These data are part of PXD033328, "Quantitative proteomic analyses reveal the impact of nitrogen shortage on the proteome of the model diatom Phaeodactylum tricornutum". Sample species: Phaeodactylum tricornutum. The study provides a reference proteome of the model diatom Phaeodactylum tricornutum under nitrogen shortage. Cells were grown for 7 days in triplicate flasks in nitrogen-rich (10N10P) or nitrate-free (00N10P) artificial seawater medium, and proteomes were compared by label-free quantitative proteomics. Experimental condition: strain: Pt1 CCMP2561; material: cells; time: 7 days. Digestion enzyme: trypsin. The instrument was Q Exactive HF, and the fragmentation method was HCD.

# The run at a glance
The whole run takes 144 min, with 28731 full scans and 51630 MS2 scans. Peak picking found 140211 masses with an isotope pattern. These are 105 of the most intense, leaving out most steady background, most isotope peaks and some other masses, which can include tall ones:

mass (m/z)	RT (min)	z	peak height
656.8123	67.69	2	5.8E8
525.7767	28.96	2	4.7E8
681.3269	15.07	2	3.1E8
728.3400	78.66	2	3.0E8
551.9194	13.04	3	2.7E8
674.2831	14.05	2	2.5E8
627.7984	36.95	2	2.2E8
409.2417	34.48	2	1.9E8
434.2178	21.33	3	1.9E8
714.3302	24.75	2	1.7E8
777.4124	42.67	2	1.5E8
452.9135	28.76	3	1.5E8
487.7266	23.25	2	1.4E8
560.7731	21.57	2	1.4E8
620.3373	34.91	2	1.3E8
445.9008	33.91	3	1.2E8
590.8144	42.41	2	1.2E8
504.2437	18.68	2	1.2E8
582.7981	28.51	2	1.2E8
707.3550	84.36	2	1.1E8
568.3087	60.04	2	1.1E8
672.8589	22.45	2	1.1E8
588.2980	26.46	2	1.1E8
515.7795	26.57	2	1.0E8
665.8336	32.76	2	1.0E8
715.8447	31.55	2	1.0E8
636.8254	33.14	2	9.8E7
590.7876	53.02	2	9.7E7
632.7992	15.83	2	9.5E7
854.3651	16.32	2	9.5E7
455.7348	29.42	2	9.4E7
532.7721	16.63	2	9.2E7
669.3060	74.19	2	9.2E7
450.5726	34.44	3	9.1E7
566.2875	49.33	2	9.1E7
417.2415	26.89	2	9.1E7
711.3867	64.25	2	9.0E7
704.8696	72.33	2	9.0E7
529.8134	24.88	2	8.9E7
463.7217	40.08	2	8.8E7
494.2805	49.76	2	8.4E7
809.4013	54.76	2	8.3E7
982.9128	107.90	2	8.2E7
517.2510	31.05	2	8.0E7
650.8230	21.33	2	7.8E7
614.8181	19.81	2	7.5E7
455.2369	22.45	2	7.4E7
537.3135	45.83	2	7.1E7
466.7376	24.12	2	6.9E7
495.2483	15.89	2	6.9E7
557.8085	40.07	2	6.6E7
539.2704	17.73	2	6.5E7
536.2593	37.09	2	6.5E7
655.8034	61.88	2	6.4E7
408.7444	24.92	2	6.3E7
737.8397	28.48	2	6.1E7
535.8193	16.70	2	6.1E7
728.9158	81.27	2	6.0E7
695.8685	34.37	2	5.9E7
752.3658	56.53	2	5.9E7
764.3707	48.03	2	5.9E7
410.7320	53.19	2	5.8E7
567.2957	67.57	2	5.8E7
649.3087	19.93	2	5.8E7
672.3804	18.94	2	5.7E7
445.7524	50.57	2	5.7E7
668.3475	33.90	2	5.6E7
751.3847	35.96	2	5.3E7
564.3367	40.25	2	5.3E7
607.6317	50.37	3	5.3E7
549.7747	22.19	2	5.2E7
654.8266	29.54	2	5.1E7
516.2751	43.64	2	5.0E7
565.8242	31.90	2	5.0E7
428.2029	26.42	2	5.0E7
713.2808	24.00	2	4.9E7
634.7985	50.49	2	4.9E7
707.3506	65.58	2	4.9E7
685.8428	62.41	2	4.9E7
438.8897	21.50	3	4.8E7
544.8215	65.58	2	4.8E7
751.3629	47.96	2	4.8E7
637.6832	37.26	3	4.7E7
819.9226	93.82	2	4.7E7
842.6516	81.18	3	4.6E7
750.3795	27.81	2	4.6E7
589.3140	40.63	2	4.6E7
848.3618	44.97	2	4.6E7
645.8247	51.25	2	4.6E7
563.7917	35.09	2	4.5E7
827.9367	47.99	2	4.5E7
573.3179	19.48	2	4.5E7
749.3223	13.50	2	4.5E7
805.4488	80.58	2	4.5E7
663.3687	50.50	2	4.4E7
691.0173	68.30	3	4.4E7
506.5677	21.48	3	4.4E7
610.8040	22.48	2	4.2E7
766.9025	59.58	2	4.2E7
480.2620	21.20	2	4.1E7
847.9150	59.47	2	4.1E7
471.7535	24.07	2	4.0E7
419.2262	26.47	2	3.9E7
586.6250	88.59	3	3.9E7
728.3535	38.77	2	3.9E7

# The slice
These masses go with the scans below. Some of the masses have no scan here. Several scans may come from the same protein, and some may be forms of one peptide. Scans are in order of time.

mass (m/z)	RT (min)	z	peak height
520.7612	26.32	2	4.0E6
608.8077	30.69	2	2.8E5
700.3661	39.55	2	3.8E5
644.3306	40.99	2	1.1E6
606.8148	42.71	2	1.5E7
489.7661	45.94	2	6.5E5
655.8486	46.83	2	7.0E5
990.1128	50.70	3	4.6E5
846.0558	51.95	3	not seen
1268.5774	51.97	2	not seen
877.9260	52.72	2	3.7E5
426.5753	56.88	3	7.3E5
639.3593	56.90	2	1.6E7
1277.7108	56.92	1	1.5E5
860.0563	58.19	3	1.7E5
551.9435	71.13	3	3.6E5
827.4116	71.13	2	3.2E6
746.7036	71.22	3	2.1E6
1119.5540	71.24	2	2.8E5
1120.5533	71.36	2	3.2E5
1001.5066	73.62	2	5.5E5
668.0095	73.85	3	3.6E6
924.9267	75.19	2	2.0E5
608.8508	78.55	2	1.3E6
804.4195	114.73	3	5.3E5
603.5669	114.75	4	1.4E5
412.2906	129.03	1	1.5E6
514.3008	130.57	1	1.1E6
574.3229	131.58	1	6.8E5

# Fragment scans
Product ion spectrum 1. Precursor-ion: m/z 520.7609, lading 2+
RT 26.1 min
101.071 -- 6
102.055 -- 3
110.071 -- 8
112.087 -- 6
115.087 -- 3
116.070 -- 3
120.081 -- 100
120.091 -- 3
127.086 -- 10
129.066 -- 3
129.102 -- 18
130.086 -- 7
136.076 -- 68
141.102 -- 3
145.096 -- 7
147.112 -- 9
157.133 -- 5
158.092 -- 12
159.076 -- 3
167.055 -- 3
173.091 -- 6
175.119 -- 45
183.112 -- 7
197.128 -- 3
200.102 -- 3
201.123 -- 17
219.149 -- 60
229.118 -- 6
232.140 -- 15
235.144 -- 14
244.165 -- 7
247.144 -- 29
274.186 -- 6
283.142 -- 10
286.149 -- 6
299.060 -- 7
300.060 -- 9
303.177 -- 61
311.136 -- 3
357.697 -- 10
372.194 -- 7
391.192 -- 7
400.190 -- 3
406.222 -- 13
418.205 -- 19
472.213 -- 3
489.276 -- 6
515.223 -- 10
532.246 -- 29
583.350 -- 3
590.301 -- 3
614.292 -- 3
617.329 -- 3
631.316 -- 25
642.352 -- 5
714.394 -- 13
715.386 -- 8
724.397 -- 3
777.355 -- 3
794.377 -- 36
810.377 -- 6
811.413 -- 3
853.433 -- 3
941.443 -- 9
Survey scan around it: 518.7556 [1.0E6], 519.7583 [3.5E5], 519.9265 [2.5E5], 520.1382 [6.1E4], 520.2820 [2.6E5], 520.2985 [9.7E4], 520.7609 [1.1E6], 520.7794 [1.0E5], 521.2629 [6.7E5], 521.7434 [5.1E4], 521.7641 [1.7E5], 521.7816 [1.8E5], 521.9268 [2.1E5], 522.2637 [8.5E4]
Suggested sequence: VFYVNN(deam)GAR
Estimated confidence: firm
Competing matches: none found
Protein: Geranylgeranyl diphosphate reductase, chloroplastic (PHATRDRAFT_50650, B7FP19)
Annotated peaks: 120.081 = imm F, 136.076 = imm Y, 303.177 = y3, 219.149 = a2, 175.119 = y1, 794.377 = y7, 532.246 = y5, 247.144 = b2, 631.316 = y6, 418.205 = y4, 158.092 = y1-NH3, 283.142 = int(FY-CO), 515.223 = y5-NH3, 941.443 = y8, 101.071 = int(GA-CO), 286.149 = y3-NH3, 112.087 = imm R-NH3, 129.066 = int(GA), 400.190 = y4-H2O, 777.355 = b7-H2O, 614.292 = y6-NH3, 311.136 = int(FY)

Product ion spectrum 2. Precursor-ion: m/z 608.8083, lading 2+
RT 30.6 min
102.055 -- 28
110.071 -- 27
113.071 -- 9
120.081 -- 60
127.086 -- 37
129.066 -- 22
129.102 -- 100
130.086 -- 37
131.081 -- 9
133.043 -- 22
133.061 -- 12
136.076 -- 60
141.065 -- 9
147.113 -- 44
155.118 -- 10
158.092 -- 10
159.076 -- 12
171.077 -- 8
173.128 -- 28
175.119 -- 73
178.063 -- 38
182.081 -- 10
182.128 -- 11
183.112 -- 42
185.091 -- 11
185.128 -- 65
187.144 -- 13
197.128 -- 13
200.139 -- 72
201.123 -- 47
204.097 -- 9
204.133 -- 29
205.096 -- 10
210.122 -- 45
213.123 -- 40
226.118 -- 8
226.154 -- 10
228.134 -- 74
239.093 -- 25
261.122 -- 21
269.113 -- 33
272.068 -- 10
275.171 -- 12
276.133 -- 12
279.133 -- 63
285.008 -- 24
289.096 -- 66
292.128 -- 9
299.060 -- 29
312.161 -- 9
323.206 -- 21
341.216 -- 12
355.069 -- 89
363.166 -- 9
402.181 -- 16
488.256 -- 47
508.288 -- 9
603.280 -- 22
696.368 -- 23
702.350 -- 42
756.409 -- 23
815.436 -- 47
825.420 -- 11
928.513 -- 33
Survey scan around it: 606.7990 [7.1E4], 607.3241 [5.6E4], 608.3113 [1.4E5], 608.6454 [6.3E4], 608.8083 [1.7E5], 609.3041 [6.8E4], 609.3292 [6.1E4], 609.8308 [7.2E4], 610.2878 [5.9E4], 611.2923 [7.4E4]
Suggested sequence: C(cam)QILVDAANGR
Estimated confidence: firm
Competing matches: none found
Protein: Regulatory proteasome non-atpase subunit 10 (RPN10, B5Y4Y5)
Annotated peaks: 175.119 = y1, 289.096 = b2, 815.436 = y8, 488.256 = y5, 702.350 = y7, 928.513 = y9, 133.043 = a1, 603.280 = y6, 402.181 = b3, 158.092 = y1-NH3, 272.068 = b2-NH3

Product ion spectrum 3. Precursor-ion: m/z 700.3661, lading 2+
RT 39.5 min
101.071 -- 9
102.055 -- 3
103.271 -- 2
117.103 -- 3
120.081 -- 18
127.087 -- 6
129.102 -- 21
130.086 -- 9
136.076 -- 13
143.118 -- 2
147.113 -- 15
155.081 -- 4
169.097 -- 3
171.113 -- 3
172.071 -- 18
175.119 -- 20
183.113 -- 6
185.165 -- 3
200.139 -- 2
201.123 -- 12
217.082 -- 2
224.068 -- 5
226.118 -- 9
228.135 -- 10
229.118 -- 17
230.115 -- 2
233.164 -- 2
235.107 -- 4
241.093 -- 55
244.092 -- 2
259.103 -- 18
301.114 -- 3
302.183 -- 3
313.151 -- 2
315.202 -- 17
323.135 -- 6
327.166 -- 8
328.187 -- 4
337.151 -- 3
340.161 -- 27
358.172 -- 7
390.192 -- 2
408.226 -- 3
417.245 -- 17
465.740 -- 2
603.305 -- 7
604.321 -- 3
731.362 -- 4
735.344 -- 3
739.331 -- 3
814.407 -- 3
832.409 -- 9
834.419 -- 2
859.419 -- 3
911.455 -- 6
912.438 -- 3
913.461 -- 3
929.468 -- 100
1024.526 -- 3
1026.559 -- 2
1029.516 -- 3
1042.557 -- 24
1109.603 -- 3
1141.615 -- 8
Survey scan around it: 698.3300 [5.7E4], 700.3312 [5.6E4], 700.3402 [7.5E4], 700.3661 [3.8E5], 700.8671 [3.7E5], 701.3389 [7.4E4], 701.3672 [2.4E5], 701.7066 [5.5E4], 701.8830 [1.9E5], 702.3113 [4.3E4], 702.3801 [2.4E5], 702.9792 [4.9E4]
Suggested sequence: NGSVLPTQADIER
Estimated confidence: good
Competing matches: none found
Protein: Geranylgeranyl diphosphate reductase, chloroplastic (PHATRDRAFT_50650, B7FP19)
Annotated peaks: 929.468 = y8, 241.093 = b3-H2O, 340.161 = b4-H2O, 1042.557 = y9, 175.119 = y1, 172.071 = b2, 259.103 = b3, 229.118 = int(DI), 417.245 = y3, 201.123 = int(DI-CO), 101.071 = imm Q, 832.409 = y7, 1141.615 = y10, 327.166 = int(PTQ), 603.305 = y5, 358.172 = b4, 911.455 = y8-H2O, 731.362 = y6, 814.407 = y7-H2O, 1024.526 = y9-H2O, 912.438 = y8-NH3, 102.055 = imm E, 230.115 = int(TQ)

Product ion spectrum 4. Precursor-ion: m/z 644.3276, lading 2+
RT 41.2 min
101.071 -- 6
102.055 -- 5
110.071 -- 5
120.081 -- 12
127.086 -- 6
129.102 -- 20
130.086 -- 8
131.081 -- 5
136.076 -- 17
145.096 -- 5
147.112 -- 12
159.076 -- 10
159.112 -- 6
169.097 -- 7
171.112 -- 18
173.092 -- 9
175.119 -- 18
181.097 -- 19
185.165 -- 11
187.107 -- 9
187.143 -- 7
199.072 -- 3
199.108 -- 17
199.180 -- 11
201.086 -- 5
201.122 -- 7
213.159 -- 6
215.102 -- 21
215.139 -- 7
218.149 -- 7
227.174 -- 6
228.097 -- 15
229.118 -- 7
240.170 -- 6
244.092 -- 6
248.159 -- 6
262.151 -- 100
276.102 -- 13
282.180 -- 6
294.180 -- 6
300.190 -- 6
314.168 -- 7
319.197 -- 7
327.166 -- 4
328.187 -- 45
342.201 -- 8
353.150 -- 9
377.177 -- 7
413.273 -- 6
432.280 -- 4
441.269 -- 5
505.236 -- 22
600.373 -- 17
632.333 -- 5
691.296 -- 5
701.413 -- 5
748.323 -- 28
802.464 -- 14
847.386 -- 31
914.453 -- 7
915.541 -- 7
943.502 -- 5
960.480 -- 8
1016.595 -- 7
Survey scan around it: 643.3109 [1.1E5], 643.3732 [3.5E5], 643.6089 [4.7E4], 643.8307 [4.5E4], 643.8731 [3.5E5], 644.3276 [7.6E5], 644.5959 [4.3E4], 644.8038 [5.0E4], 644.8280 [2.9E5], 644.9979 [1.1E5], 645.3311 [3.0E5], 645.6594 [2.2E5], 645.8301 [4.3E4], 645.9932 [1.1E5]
Suggested sequence: VDLIVGADGAN(deam)SR
Estimated confidence: firm
Competing matches: none found
Protein: Geranylgeranyl diphosphate reductase, chloroplastic (PHATRDRAFT_50650, B7FP19)
Annotated peaks: 262.151 = y2, 328.187 = b3, 847.386 = y9, 748.323 = y8, 505.236 = y5, 215.102 = b2, 175.119 = y1, 185.165 = int(IV-CO), 199.180 = int(LI-CO), 187.107 = a2, 960.480 = y10, 342.201 = int(DLI), 229.118 = int(DL), 201.122 = int(DL-CO), 377.177 = y3, 213.159 = int(IV), 300.190 = a3, 227.174 = int(LI), 244.092 = int(GAD), 413.273 = a4, 441.269 = b4, 691.296 = y7

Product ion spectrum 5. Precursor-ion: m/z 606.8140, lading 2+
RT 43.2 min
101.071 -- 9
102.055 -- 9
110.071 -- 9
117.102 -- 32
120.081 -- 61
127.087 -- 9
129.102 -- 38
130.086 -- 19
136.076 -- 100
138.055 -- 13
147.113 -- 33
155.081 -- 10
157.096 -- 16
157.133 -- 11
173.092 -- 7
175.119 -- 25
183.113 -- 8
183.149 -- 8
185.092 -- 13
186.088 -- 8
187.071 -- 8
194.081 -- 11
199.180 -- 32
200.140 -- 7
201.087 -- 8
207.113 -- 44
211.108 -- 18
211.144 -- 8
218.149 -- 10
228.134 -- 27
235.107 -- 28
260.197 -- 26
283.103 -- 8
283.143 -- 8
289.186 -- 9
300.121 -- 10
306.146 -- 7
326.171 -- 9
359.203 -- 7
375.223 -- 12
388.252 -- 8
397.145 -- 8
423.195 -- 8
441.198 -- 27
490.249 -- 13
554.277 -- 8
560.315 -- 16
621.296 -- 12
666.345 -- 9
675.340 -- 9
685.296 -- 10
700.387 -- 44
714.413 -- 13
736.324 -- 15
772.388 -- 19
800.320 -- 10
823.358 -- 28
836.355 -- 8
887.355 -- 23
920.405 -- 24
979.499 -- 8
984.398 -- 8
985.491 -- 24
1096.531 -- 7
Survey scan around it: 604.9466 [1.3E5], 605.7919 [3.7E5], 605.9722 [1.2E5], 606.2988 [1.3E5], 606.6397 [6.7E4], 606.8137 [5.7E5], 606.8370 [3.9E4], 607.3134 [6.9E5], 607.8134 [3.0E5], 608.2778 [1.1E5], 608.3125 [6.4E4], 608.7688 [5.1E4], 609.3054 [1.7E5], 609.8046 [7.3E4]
Suggested sequence: VQGNNPLDDLK
Estimated confidence: firm
Competing matches: none found
Protein: Geranylgeranyl diphosphate reductase, chloroplastic (PHATRDRAFT_50650, B7FP19)
Annotated peaks: 700.387 = y6, 129.102 = y1-H2O, 147.113 = y1, 228.134 = b2, 441.198 = int(PLDD), 260.197 = y2, 985.491 = y9, 130.086 = y1-NH3, 211.108 = b2-NH3, 490.249 = y4, 375.223 = y3, 326.171 = int(PLD), 101.071 = imm Q, 554.277 = int(PLDDL), 200.140 = a2, 1096.531 = y10-NH3

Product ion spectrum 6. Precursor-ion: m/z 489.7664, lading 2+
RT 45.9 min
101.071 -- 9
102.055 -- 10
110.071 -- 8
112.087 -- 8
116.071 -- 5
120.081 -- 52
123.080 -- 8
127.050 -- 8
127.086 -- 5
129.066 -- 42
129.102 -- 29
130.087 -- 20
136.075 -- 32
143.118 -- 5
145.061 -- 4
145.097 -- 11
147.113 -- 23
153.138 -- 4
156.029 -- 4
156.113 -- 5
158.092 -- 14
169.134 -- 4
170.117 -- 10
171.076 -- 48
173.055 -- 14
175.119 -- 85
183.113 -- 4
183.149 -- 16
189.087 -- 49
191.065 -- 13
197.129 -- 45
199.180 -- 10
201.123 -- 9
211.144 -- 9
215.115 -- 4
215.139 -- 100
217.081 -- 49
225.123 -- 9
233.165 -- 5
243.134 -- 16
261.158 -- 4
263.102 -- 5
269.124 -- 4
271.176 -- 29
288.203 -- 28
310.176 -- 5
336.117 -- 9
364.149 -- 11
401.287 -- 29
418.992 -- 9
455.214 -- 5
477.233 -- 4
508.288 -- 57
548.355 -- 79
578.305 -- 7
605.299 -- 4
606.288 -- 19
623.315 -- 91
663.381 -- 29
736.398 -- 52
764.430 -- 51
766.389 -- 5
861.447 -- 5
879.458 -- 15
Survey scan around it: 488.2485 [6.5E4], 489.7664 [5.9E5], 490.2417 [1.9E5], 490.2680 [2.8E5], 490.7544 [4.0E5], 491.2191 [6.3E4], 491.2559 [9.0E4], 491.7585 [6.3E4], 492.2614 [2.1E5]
Suggested sequence: EILDGYLR
Estimated confidence: firm
Competing matches: none found
Protein: Geranylgeranyl diphosphate reductase, chloroplastic (PHATRDRAFT_50650, B7FP19)
Annotated peaks: 215.139 = a2, 623.315 = y5, 175.119 = y1, 508.288 = y4, 736.398 = y6, 136.075 = imm Y, 271.176 = y2-NH3, 288.203 = y2, 606.288 = y5-NH3, 243.134 = b2, 173.055 = int(DG), 158.092 = y1-NH3, 102.055 = a1, 336.117 = int(DGY), 225.123 = b2-H2O, 112.087 = imm R-NH3, 605.299 = y5-H2O, 145.061 = int(DG-CO)
Looks chimeric with: TDTDFIIR (2+, m/z 490.76): 217.081 = b2, 401.287 = y3, 548.355 = y4, 663.381 = y5, 764.430 = y6, 879.458 = y7

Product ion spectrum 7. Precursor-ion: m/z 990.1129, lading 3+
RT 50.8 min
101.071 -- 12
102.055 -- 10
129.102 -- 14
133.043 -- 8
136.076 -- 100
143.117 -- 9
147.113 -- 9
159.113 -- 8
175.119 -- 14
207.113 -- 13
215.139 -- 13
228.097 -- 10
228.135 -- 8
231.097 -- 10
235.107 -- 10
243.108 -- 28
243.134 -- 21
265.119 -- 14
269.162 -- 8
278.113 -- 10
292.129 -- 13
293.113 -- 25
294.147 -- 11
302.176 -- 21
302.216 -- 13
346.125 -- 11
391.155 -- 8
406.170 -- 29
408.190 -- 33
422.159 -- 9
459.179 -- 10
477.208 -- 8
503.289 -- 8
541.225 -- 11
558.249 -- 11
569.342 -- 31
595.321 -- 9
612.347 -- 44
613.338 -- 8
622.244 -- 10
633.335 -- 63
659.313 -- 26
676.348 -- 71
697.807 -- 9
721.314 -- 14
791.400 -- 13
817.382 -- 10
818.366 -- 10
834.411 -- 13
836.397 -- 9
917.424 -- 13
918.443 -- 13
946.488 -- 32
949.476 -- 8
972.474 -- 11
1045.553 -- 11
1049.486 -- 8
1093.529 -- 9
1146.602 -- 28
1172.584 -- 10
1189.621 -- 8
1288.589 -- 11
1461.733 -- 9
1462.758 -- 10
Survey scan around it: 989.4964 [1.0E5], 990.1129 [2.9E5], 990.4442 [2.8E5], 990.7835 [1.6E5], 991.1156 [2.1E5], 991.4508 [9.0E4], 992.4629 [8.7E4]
Suggested sequence: unknown

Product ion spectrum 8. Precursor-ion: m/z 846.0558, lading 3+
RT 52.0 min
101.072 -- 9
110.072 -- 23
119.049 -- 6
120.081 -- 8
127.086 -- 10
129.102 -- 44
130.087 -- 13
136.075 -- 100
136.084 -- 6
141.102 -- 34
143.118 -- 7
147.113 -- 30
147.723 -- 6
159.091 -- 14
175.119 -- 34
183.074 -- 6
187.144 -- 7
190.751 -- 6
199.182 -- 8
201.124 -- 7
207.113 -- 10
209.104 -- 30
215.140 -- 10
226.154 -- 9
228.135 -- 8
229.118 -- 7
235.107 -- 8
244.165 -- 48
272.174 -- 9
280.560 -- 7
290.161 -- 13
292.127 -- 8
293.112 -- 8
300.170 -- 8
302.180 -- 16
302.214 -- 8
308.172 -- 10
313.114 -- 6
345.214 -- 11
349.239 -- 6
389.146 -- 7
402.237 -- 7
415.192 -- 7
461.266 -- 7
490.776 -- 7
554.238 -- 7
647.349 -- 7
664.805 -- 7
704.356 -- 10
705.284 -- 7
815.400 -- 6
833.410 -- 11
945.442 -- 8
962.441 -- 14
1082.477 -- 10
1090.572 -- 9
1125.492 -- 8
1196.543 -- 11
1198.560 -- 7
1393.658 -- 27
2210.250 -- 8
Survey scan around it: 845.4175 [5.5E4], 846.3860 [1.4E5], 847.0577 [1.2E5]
Suggested sequence: VSENQYTINYQAYEEGSSAGTPK
Estimated confidence: good
Competing matches: none found
Protein: Geranylgeranyl diphosphate reductase, chloroplastic (PHATRDRAFT_50650, B7FP19)
Annotated peaks: 136.075 = imm Y, 244.165 = y2, 129.102 = y1-H2O, 147.113 = y1, 1393.658 = b12-H2O, 962.441 = y10, 130.087 = y1-NH3, 1196.543 = y12, 345.214 = y3, 833.410 = y9, 704.356 = y8, 101.072 = imm Q, 226.154 = y2-H2O, 1125.492 = y11, 228.135 = y5-H2O^2, 402.237 = y4, 815.400 = y9-H2O

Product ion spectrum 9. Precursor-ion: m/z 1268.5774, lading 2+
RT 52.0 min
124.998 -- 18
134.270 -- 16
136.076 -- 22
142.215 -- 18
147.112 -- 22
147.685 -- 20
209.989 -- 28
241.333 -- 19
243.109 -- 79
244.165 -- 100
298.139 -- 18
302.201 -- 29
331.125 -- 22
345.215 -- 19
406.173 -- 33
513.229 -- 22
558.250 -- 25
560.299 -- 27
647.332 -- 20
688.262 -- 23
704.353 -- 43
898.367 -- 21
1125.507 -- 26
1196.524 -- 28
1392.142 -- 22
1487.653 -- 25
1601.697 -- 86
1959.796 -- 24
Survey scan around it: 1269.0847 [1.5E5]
The same neutral mass as scan 8, in a different charge state and at about the same time. Shared peaks include that scan's y1, y2, y3, y8, y11 and y12.
Suggested sequence: VSENQYTINYQAYEEGSSAGTPK
Estimated confidence: firm
Competing matches: none found
Protein: Geranylgeranyl diphosphate reductase, chloroplastic (PHATRDRAFT_50650, B7FP19)
Annotated peaks: 244.165 = y2, 1601.697 = y15, 243.109 = int(NQ), 704.353 = y8, 1196.524 = y12, 560.299 = y6, 1125.507 = y11, 1487.653 = y14, 558.250 = b5, 1959.796 = b17-NH3, 136.076 = imm Y, 331.125 = int(SEN), 147.112 = y1, 647.332 = y7, 345.215 = y3, 298.139 = b3-H2O

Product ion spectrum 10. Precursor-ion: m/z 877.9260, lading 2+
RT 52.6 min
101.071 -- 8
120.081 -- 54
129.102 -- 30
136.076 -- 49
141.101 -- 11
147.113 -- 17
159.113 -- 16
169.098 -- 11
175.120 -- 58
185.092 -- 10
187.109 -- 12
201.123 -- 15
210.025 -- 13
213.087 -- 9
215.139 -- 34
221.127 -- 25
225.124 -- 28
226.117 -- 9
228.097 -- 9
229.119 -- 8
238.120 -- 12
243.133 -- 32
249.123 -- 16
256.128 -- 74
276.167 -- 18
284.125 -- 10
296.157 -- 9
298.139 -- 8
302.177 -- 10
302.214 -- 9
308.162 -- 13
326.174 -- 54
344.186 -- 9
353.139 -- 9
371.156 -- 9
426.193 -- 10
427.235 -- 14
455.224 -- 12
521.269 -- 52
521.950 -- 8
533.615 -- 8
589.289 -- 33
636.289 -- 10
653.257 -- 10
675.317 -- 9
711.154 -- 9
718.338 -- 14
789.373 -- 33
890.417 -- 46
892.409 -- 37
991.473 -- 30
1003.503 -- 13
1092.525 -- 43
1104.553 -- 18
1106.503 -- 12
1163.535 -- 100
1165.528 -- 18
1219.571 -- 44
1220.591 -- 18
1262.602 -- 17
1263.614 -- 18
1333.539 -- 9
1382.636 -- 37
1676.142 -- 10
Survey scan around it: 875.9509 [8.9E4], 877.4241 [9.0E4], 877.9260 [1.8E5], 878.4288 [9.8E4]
Suggested sequence: VSSVYDTLTAESPETR
Estimated confidence: firm
Competing matches: none found
Protein: Tim44-like domain-containing protein (PHATRDRAFT_44351, B7FTT7)
Annotated peaks: 256.128 = b3-H2O, 175.120 = y1, 136.076 = imm Y, 890.417 = y8, 1219.571 = y11, 1382.636 = y12, 789.373 = y7, 589.289 = y5, 1104.553 = y10, 276.167 = y2, 159.113 = a2, 718.338 = y6, 1003.503 = y9, 187.109 = b2, 169.098 = b2-H2O

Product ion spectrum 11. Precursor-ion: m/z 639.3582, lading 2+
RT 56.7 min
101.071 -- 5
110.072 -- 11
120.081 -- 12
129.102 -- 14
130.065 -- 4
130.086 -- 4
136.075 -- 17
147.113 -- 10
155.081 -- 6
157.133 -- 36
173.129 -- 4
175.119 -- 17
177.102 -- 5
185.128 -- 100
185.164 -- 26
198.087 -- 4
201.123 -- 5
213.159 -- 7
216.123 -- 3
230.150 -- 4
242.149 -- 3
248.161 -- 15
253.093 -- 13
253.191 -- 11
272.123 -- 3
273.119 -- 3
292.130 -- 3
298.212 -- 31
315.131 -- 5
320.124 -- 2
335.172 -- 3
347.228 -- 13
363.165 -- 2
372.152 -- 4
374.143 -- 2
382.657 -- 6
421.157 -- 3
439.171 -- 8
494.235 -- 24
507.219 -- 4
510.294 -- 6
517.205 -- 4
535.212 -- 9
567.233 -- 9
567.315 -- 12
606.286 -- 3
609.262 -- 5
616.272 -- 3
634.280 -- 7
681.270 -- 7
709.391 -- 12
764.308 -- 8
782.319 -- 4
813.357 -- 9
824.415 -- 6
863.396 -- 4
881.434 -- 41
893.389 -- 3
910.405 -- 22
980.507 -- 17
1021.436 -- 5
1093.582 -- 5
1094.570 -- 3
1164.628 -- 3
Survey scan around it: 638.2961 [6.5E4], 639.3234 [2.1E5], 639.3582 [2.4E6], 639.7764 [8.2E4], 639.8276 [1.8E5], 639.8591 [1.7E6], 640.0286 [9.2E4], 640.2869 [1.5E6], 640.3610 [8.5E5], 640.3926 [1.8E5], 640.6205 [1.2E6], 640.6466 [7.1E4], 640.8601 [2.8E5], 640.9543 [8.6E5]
Suggested sequence: IALVGDAAGYVTK
Estimated confidence: firm
Competing matches: none found
Protein: Geranylgeranyl diphosphate reductase, chloroplastic (PHATRDRAFT_50650, B7FP19)
Annotated peaks: 185.128 = b2, 881.434 = y9, 157.133 = a2, 298.212 = b3, 185.164 = int(LV-CO), 136.075 = imm Y, 980.507 = y10, 248.161 = y2, 129.102 = y1-H2O, 347.228 = y3, 567.315 = y5, 709.391 = y7, 147.113 = y1, 213.159 = int(LV), 510.294 = y4, 824.415 = y8, 201.123 = int(VT), 315.131 = int(GDAA), 1093.582 = y11, 130.086 = y1-NH3, 230.150 = y2-H2O, 173.129 = int(VT-CO), 272.123 = int(VGD), 292.130 = int(AGY), 1164.628 = y12, 363.165 = int(AAGY)

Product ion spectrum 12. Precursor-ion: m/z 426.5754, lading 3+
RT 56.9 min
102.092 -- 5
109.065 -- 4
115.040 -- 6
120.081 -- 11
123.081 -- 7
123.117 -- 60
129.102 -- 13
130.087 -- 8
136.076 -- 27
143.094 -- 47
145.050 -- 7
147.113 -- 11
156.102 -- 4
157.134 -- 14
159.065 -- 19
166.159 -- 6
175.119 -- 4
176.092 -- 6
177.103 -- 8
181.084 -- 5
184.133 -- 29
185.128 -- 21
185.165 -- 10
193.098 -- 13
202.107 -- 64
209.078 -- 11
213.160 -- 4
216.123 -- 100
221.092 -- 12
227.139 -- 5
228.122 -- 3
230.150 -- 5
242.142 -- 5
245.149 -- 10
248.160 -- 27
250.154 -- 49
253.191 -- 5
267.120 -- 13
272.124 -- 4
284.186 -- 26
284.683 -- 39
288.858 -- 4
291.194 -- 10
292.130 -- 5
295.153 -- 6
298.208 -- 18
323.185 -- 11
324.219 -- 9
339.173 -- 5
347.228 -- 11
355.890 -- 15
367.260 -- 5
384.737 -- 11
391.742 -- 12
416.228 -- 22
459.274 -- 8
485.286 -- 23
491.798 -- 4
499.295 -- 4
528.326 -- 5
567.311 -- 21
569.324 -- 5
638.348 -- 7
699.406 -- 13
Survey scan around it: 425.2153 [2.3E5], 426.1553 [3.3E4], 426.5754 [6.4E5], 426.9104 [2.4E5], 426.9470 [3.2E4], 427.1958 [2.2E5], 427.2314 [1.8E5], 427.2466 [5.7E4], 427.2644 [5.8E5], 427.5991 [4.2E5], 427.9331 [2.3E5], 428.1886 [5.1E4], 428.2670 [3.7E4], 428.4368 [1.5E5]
Same neutral mass as scan 11, in a different charge state and at about the same time. Shared peaks include that scan's b2, b3, y1, y2, y3 and y5.
Suggested sequence: IALVGDAAGYVTK
Estimated confidence: firm
Competing matches: none found
Protein: Geranylgeranyl diphosphate reductase, chloroplastic (PHATRDRAFT_50650, B7FP19)
Annotated peaks: 248.160 = y2, 136.076 = imm Y, 185.128 = b2, 567.311 = y5, 298.208 = b3, 157.134 = a2, 129.102 = y1-H2O, 147.113 = y1, 347.228 = y3, 130.087 = y1-NH3, 638.348 = y6, 230.150 = y2-H2O, 569.324 = b6

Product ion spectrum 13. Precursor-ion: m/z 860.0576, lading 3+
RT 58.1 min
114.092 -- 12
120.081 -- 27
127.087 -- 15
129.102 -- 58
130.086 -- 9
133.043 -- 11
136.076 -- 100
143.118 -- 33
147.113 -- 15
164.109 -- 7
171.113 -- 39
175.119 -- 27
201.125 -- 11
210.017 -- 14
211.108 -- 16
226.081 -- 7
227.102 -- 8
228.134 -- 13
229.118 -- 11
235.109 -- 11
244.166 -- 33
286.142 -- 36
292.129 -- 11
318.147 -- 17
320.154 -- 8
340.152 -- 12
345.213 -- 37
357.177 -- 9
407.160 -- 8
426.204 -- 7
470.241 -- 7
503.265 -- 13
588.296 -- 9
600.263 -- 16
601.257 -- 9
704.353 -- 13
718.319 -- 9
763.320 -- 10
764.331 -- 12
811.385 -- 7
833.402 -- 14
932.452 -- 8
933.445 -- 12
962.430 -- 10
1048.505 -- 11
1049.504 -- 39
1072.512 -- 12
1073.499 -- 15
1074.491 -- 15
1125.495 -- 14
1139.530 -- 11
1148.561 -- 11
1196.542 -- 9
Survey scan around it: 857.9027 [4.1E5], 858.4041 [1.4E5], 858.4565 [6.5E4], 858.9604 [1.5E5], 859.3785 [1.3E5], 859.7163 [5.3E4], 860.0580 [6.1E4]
Relative to scan 8, the neutral mass is about 42.01 Da heavier. Recurring here: that scan's y1, y2, y3, y8, y9, y10, y11 and y12.
Suggested sequence: (ac)-VSENQYTINYQAYEEGSSAGTPK
Estimated confidence: good
Competing matches: none found
Protein: Geranylgeranyl diphosphate reductase, chloroplastic (PHATRDRAFT_50650, B7FP19)
Annotated peaks: 136.076 = imm Y, 129.102 = y1-H2O, 345.213 = y3, 244.166 = y2, 600.263 = b5, 211.108 = b2-H2O, 1074.491 = b9-NH3, 147.113 = y1, 1073.499 = b9-H2O, 833.402 = y9, 1125.495 = y11, 704.353 = y8, 228.134 = y5-H2O^2, 340.152 = b3-H2O, 114.092 = a1, 292.129 = int(QY), 201.125 = a2, 235.109 = int(AY), 229.118 = b2, 962.430 = y10, 763.320 = b6, 130.086 = y1-NH3, 1196.542 = y12

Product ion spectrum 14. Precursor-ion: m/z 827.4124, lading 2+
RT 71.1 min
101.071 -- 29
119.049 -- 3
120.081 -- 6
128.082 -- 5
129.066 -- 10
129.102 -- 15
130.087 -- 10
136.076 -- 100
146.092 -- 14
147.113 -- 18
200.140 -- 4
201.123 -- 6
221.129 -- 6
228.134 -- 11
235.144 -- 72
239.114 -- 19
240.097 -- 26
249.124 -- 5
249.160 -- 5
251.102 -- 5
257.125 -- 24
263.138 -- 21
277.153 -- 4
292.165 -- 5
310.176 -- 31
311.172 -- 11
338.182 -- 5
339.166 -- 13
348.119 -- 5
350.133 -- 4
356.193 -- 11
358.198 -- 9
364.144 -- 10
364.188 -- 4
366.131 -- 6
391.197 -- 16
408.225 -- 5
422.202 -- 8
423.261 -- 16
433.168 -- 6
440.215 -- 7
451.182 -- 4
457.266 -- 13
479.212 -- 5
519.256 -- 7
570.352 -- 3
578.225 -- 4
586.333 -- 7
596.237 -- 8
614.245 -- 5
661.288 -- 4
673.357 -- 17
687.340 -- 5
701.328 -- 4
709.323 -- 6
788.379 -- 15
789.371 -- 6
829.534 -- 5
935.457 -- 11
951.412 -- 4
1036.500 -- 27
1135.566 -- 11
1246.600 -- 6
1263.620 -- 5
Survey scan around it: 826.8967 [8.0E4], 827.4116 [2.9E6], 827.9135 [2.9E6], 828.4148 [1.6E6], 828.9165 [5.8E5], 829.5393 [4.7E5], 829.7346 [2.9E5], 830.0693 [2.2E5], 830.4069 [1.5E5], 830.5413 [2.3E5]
Suggested sequence: YVQQVTFDSYLYK
Estimated confidence: firm
Competing matches: none found
Protein: Geranylgeranyl diphosphate reductase, chloroplastic (PHATRDRAFT_50650, B7FP19)
Annotated peaks: 136.076 = imm Y, 235.144 = a2, 310.176 = y2, 101.071 = imm Q, 1036.500 = y8, 257.125 = int(QQ), 263.138 = b2, 147.113 = y1, 673.357 = y5, 391.197 = b3, 423.261 = y3, 788.379 = y6, 129.102 = y1-H2O, 1135.566 = y9, 935.457 = y7, 228.134 = int(VQ), 356.193 = int(VQQ), 130.087 = y1-NH3, 440.215 = int(YLY), 519.256 = b4, 120.081 = imm F, 201.123 = int(VT), 221.129 = int(TF-CO), 366.131 = int(DSY), 1246.600 = y10-NH3, 251.102 = int(SY), 348.119 = int(DSY-H2O), 479.212 = int(DSYL), 249.160 = int(YL-CO), 1263.620 = y10, 249.124 = int(TF), 292.165 = y2-H2O, 687.340 = y11-H2O^2, 364.188 = int(SYL), 451.182 = int(TFDS), 277.153 = int(YL), 350.133 = int(FDS), 200.140 = int(VQ-CO)

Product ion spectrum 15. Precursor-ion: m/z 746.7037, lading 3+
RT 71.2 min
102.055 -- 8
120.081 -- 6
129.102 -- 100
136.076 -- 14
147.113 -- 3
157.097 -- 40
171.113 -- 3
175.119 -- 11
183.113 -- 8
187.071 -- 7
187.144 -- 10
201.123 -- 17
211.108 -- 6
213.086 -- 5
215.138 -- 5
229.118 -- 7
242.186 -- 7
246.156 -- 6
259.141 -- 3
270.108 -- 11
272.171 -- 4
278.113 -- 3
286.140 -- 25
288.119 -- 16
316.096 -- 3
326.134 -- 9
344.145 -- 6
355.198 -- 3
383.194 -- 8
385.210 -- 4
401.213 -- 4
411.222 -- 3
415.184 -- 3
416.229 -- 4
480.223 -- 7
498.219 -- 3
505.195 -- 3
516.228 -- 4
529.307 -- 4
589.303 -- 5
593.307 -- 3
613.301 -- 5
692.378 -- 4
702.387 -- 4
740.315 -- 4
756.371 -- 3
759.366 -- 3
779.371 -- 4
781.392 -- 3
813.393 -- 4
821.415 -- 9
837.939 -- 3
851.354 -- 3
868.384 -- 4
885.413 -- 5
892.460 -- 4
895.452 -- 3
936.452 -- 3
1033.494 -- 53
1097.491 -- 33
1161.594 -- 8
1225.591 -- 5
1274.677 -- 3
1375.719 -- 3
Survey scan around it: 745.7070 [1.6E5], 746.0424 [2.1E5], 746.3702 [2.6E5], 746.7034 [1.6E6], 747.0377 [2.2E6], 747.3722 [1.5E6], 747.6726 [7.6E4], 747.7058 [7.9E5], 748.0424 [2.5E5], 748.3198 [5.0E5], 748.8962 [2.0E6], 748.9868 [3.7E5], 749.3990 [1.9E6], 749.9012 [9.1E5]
Suggested sequence: GVEVDIGETLKPDEYIGM(ox)TR
Estimated confidence: firm
Competing matches: none found
Protein: Geranylgeranyl diphosphate reductase, chloroplastic (PHATRDRAFT_50650, B7FP19)
Annotated peaks: 129.102 = a2, 1033.494 = y9-CH4SO, 157.097 = b2, 1097.491 = y9, 286.140 = b3, 201.123 = int(VE-CO), 288.119 = int(GET), 136.076 = imm Y, 175.119 = y1, 270.108 = int(GET-H2O), 187.144 = int(TL-CO), 326.134 = int(EVD-H2O), 821.415 = y7-CH4SO, 102.055 = imm E, 1161.594 = y10-CH4SO, 229.118 = int(VE), 187.071 = int(GE), 242.186 = int(LK), 480.223 = y4, 211.108 = int(VE-H2O), 344.145 = int(EVD), 215.138 = int(TL), 885.413 = y7, 613.301 = y10^2, 213.086 = int(PD), 1225.591 = y10, 529.307 = y5-CH4SO, 868.384 = y7-NH3, 813.393 = y14^2, 385.210 = b4, 171.113 = int(IG), 756.371 = y6, 1274.677 = y11-CH4SO, 1375.719 = y12-CH4SO, 593.307 = y5, 415.184 = int(DIGE), 505.195 = int(PDEY), 781.392 = y14-CH4SO^2, 259.141 = y2-NH3

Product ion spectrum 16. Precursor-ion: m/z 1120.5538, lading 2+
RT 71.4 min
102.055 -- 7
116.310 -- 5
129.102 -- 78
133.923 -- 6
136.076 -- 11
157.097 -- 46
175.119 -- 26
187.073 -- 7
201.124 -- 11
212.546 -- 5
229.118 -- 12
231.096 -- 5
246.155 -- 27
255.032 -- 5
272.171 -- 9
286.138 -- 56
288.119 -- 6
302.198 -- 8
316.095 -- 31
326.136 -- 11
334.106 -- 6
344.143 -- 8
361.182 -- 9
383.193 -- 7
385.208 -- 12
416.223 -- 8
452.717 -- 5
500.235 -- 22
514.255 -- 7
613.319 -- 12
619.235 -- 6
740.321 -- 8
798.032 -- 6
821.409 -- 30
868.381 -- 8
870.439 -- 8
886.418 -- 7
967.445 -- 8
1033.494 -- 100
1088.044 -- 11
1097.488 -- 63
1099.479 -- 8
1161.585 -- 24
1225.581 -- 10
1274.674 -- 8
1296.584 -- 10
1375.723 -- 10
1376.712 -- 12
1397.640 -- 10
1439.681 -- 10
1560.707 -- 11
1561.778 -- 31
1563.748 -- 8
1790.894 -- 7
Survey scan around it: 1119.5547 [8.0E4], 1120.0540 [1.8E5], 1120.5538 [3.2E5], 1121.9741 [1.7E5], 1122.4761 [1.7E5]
Suggested sequence: GVEVDIGETLKPDEYIGM(ox)TR picked at isotope +2
Estimated confidence: good
Competing matches: none found
Protein: Geranylgeranyl diphosphate reductase, chloroplastic (PHATRDRAFT_50650, B7FP19)
Annotated peaks: 1033.494 = y9-CH4SO, 129.102 = a2, 1097.488 = y9, 286.138 = b3, 157.097 = b2, 1561.778 = y14-CH4SO, 821.409 = y7-CH4SO, 175.119 = y1, 1161.585 = y10-CH4SO, 500.235 = b5, 613.319 = b6, 385.208 = b4, 136.076 = imm Y, 326.136 = int(EVD-H2O), 1375.723 = y12-CH4SO, 1225.581 = y10, 1274.674 = y11-CH4SO, 344.143 = int(EVD), 868.381 = y7-NH3, 416.223 = y4-CH4SO, 102.055 = imm E, 288.119 = int(GET)

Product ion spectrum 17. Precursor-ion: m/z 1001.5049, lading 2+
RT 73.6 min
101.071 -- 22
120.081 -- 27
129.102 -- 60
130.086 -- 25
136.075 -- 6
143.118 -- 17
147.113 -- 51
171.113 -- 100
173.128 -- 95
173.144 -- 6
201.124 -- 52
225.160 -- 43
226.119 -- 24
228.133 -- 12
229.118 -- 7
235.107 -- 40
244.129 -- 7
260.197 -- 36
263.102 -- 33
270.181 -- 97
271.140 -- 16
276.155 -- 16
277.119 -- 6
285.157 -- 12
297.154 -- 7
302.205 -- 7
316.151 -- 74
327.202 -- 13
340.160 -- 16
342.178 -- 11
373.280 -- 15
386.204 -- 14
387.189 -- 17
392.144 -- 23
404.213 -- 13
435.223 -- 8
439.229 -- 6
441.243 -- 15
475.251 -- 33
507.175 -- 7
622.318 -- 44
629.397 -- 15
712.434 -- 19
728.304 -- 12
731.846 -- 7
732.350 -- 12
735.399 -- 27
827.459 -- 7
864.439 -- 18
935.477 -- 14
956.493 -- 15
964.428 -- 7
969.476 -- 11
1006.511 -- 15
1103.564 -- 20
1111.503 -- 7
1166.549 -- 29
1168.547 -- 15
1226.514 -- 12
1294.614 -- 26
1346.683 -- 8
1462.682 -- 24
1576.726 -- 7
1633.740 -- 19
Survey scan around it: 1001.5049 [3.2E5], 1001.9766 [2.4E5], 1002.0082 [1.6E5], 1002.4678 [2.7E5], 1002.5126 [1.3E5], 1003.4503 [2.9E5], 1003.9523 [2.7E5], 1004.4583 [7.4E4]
Suggested sequence: VAVVGGGPAGAC(cam)AAEIFAQEK
Estimated confidence: firm
Competing matches: none found
Protein: Geranylgeranyl diphosphate reductase, chloroplastic (PHATRDRAFT_50650, B7FP19)
Annotated peaks: 171.113 = b2, 270.181 = b3, 129.102 = y1-H2O, 147.113 = y1, 622.318 = y5, 475.251 = y4, 1166.549 = y10, 120.081 = imm F, 735.399 = y6, 1294.614 = y12, 130.086 = y1-NH3, 1462.682 = y14, 226.119 = int(GPA), 101.071 = imm Q, 1633.740 = y17, 864.439 = y7, 143.118 = a2, 387.189 = y3-NH3, 271.140 = int(VGGG), 276.155 = y2, 1006.511 = y9, 386.204 = y3-H2O, 935.477 = y8, 404.213 = y3, 327.202 = int(AVVG), 297.154 = int(PAGA), 1576.726 = y16, 731.846 = y14^2

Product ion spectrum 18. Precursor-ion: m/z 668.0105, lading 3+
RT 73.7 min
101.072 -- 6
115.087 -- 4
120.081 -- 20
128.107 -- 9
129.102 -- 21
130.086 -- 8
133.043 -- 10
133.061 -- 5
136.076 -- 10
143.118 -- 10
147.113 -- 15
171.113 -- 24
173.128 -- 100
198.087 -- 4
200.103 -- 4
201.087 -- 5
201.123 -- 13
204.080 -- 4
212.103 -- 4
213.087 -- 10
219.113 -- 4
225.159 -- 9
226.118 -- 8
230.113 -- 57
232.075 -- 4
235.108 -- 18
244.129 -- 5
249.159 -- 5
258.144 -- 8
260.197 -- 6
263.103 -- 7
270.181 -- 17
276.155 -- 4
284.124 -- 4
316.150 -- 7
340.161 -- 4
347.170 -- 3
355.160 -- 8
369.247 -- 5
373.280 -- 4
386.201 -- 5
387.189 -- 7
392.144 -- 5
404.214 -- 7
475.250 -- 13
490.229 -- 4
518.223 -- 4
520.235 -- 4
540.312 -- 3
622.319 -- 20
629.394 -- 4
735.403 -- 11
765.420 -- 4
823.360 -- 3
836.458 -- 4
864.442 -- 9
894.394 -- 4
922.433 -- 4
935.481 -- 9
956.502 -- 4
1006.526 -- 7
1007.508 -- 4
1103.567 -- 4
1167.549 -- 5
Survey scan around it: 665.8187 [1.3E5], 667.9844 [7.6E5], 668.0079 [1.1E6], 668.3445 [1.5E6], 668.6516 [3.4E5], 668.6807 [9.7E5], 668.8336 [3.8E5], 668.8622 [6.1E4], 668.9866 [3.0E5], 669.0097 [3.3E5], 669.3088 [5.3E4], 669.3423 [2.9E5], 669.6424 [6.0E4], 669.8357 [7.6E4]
The same neutral mass as scan 17, in a different charge state and at about the same time. Shared peaks include that scan's y2, y3, y4, y5, y6, y7, y8 and y9.
Suggested sequence: VAVVGGGPAGAC(cam)AAEIFAQEK
Estimated confidence: good
Competing matches: none found
Protein: Geranylgeranyl diphosphate reductase, chloroplastic (PHATRDRAFT_50650, B7FP19)
Annotated peaks: 171.113 = b2, 129.102 = y1-H2O, 622.319 = y5, 120.081 = imm F, 270.181 = b3, 147.113 = y1, 475.250 = y4, 735.403 = y6, 143.118 = a2, 133.043 = imm C(cam), 864.442 = y7, 935.481 = y8, 226.118 = int(GPA), 130.086 = y1-NH3, 258.144 = y2-H2O, 404.214 = y3, 387.189 = y3-NH3, 1006.526 = y9, 101.072 = imm Q, 386.201 = y3-H2O, 369.247 = b4, 212.103 = int(GGP), 765.420 = b10, 836.458 = b11, 276.155 = y2, 200.103 = int(AGA), 347.170 = int(FAQ), 540.312 = b7

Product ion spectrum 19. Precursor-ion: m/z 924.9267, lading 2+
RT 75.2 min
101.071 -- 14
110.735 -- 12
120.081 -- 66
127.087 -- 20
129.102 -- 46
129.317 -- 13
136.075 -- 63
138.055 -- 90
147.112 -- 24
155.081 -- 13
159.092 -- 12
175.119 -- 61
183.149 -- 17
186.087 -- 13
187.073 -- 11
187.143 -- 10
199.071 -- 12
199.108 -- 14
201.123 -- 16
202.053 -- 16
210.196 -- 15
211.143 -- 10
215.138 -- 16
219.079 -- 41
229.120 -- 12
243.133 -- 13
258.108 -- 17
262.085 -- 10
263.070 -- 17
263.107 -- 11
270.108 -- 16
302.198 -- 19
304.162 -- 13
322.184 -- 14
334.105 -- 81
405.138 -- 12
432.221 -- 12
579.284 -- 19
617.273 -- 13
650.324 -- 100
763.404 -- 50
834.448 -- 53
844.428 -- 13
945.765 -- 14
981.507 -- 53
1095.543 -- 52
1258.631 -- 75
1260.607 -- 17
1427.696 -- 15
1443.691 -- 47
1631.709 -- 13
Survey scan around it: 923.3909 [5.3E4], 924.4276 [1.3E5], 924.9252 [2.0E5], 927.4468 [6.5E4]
Suggested sequence: AM(ox)DAGQYNFAIAFQER picked at isotope +1
Estimated confidence: firm
Competing matches: none found
Protein: Geranylgeranyl diphosphate reductase, chloroplastic (PHATRDRAFT_50650, B7FP19)
Annotated peaks: 650.324 = y5, 334.105 = b3, 1258.631 = y10, 120.081 = imm F, 136.075 = imm Y, 175.119 = y1, 981.507 = y8, 834.448 = y7, 1095.543 = y9, 763.404 = y6, 1443.691 = y12, 219.079 = b2, 579.284 = y4, 263.070 = int(M(ox)D), 258.108 = int(QE), 270.108 = b3-CH4SO, 101.071 = imm Q, 304.162 = y2, 155.081 = b2-CH4SO, 186.087 = int(GQ), 432.221 = y3, 405.138 = b4

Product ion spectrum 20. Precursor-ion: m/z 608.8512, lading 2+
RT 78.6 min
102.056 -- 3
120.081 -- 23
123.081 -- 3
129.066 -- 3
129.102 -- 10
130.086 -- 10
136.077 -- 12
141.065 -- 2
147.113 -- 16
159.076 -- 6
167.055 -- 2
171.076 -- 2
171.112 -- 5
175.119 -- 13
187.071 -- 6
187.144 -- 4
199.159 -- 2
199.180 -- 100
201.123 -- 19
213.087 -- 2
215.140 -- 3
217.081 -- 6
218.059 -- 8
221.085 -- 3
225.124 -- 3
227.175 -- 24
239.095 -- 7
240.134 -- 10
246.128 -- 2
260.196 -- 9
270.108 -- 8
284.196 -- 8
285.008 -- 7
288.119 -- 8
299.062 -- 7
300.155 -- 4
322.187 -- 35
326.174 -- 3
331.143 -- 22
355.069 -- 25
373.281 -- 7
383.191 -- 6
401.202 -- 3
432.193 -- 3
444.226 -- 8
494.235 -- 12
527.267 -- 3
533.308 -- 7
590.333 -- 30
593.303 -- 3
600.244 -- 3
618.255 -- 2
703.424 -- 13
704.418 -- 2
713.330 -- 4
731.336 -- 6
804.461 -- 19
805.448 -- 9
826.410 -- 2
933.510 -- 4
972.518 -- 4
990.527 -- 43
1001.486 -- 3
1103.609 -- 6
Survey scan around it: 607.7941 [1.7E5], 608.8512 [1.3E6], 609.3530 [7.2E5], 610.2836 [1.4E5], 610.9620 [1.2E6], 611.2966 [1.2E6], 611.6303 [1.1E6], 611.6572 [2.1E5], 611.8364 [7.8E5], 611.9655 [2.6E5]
Suggested sequence: LLGETIGC(cam)LIK
Estimated confidence: firm
Competing matches: none found
Protein: Geranylgeranyl diphosphate reductase, chloroplastic (PHATRDRAFT_50650, B7FP19)
Annotated peaks: 199.180 = a2, 990.527 = y9, 590.333 = y5, 227.175 = b2, 331.143 = int(IGC(cam)), 804.461 = y7, 147.113 = y1, 703.424 = y6, 129.102 = y1-H2O, 130.086 = y1-NH3, 260.196 = y2, 288.119 = int(GET), 444.226 = int(IGC(cam)L), 270.108 = int(GET-H2O), 284.196 = b3, 218.059 = int(GC(cam)), 533.308 = y4, 373.281 = y3, 1103.609 = y10, 159.076 = int(GE-CO), 187.071 = int(GE), 171.112 = int(LG), 972.518 = y9-H2O, 187.144 = int(TI-CO), 300.155 = int(LGE), 933.510 = y8, 215.140 = int(TI), 102.056 = imm E, 401.202 = int(LGET), 432.193 = int(TIGC(cam)), 826.410 = b8-H2O

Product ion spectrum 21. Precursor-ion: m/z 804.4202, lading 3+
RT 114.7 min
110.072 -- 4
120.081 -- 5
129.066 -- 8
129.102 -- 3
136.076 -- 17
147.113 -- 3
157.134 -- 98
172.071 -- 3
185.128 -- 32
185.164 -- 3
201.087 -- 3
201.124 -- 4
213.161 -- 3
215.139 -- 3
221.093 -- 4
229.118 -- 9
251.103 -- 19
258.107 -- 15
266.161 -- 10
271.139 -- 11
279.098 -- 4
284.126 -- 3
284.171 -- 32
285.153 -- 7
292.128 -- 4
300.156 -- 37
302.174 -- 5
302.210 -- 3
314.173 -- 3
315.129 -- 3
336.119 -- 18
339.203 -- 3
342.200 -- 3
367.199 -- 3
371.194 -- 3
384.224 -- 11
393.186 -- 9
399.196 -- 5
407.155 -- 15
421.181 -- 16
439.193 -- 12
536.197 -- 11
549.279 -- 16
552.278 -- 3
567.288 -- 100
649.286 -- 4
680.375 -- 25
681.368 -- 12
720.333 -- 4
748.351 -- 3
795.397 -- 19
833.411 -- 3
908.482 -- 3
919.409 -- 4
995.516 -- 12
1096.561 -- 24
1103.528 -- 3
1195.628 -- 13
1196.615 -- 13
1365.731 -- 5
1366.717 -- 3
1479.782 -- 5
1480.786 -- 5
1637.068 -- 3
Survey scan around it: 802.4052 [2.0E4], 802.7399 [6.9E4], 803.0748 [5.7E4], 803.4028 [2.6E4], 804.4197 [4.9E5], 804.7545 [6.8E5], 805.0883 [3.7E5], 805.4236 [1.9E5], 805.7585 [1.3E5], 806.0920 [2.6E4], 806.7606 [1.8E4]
Suggested sequence: AIDYGAEIVNGLVTSIDIPADHK
Estimated confidence: firm
Competing matches: none found
Protein: Geranylgeranyl diphosphate reductase, chloroplastic (PHATRDRAFT_50650, B7FP19)
Annotated peaks: 567.288 = y5, 157.134 = a2, 300.156 = b3, 185.128 = b2, 284.171 = y2, 680.375 = y6, 1096.561 = y10, 251.103 = int(DY-CO), 795.397 = y7, 336.119 = int(DYG), 136.076 = imm Y, 421.181 = int(PADH), 549.279 = y5-H2O, 407.155 = int(DYGA), 258.107 = int(GAE), 1195.628 = y11, 995.516 = y9, 271.139 = int(VNG), 384.224 = int(IVNG), 266.161 = y2-H2O, 229.118 = int(ID), 129.066 = int(GA), 285.153 = int(NGL), 1480.786 = y14 M+1, 1479.782 = y14, 1365.731 = y13, 399.196 = y3, 279.098 = int(DY), 221.093 = int(YG), 201.124 = int(VT), 110.072 = imm H, 292.128 = int(YGA), 908.482 = y8, 1103.528 = b11, 172.071 = int(NG), 371.194 = int(GAEI), 314.173 = int(AEI), 129.102 = y1-H2O, 147.113 = y1, 342.200 = int(EIV), 185.164 = int(IV-CO), 201.087 = int(AE), 284.126 = int(PAD), 213.161 = int(IV), 833.411 = b8

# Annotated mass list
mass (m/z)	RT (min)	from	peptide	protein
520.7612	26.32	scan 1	VFYVNN(deam)GAR	Geranylgeranyl diphosphate reductase, chloroplastic (B7FP19)
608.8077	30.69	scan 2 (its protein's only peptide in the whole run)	C(cam)QILVDAANGR	RPN10 (rests on one peptide)
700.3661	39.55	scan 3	NGSVLPTQADIER	Geranylgeranyl diphosphate reductase, chloroplastic (B7FP19)
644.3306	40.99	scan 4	VDLIVGADGAN(deam)SR	Geranylgeranyl diphosphate reductase, chloroplastic (B7FP19)
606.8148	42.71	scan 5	VQGNNPLDDLK	Geranylgeranyl diphosphate reductase, chloroplastic (B7FP19)
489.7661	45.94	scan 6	EILDGYLR	Geranylgeranyl diphosphate reductase, chloroplastic (B7FP19)
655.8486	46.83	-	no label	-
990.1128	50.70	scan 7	no label	-
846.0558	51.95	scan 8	VSENQYTINYQAYEEGSSAGTPK	Geranylgeranyl diphosphate reductase, chloroplastic (B7FP19)
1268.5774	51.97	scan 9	VSENQYTINYQAYEEGSSAGTPK	Geranylgeranyl diphosphate reductase, chloroplastic (B7FP19)
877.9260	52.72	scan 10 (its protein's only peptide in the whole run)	VSSVYDTLTAESPETR	Tim44-like domain-containing protein (B7FTT7) (rests on one peptide)
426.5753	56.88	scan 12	IALVGDAAGYVTK	Geranylgeranyl diphosphate reductase, chloroplastic (B7FP19)
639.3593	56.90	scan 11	IALVGDAAGYVTK	Geranylgeranyl diphosphate reductase, chloroplastic (B7FP19)
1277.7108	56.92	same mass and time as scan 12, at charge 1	IALVGDAAGYVTK	Geranylgeranyl diphosphate reductase, chloroplastic (B7FP19)
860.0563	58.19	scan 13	(ac)-VSENQYTINYQAYEEGSSAGTPK	Geranylgeranyl diphosphate reductase, chloroplastic (B7FP19)
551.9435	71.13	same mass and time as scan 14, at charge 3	YVQQVTFDSYLYK	Geranylgeranyl diphosphate reductase, chloroplastic (B7FP19)
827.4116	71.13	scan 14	YVQQVTFDSYLYK	Geranylgeranyl diphosphate reductase, chloroplastic (B7FP19)
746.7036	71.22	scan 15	GVEVDIGETLKPDEYIGM(ox)TR	Geranylgeranyl diphosphate reductase, chloroplastic (B7FP19)
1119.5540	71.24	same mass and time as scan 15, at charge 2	GVEVDIGETLKPDEYIGM(ox)TR	Geranylgeranyl diphosphate reductase, chloroplastic (B7FP19)
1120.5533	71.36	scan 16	GVEVDIGETLKPDEYIGM(ox)TR picked at isotope +2	Geranylgeranyl diphosphate reductase, chloroplastic (B7FP19)
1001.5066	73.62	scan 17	VAVVGGGPAGAC(cam)AAEIFAQEK	Geranylgeranyl diphosphate reductase, chloroplastic (B7FP19)
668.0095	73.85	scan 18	VAVVGGGPAGAC(cam)AAEIFAQEK	Geranylgeranyl diphosphate reductase, chloroplastic (B7FP19)
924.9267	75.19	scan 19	AM(ox)DAGQYNFAIAFQER picked at isotope +1	Geranylgeranyl diphosphate reductase, chloroplastic (B7FP19)
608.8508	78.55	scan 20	LLGETIGC(cam)LIK	Geranylgeranyl diphosphate reductase, chloroplastic (B7FP19)
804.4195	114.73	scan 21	AIDYGAEIVNGLVTSIDIPADHK	Geranylgeranyl diphosphate reductase, chloroplastic (B7FP19)
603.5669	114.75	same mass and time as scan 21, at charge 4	AIDYGAEIVNGLVTSIDIPADHK	Geranylgeranyl diphosphate reductase, chloroplastic (B7FP19)
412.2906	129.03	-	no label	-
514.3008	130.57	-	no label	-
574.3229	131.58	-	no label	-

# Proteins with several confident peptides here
- Scans 1, 3, 4, 5, 6, 8, 9, 11, 12, 13, 14, 15, 16, 17, 18, 19, 20 and 21: 13 peptides of Geranylgeranyl diphosphate reductase, chloroplastic (PHATRDRAFT_50650, B7FP19). These scans cover residues 42-62, 112-131, 133-140, 143-188, 192-204, 208-223, 315-327, 353-365, 388-396, 407-419 and 421-442 of its 463 residues.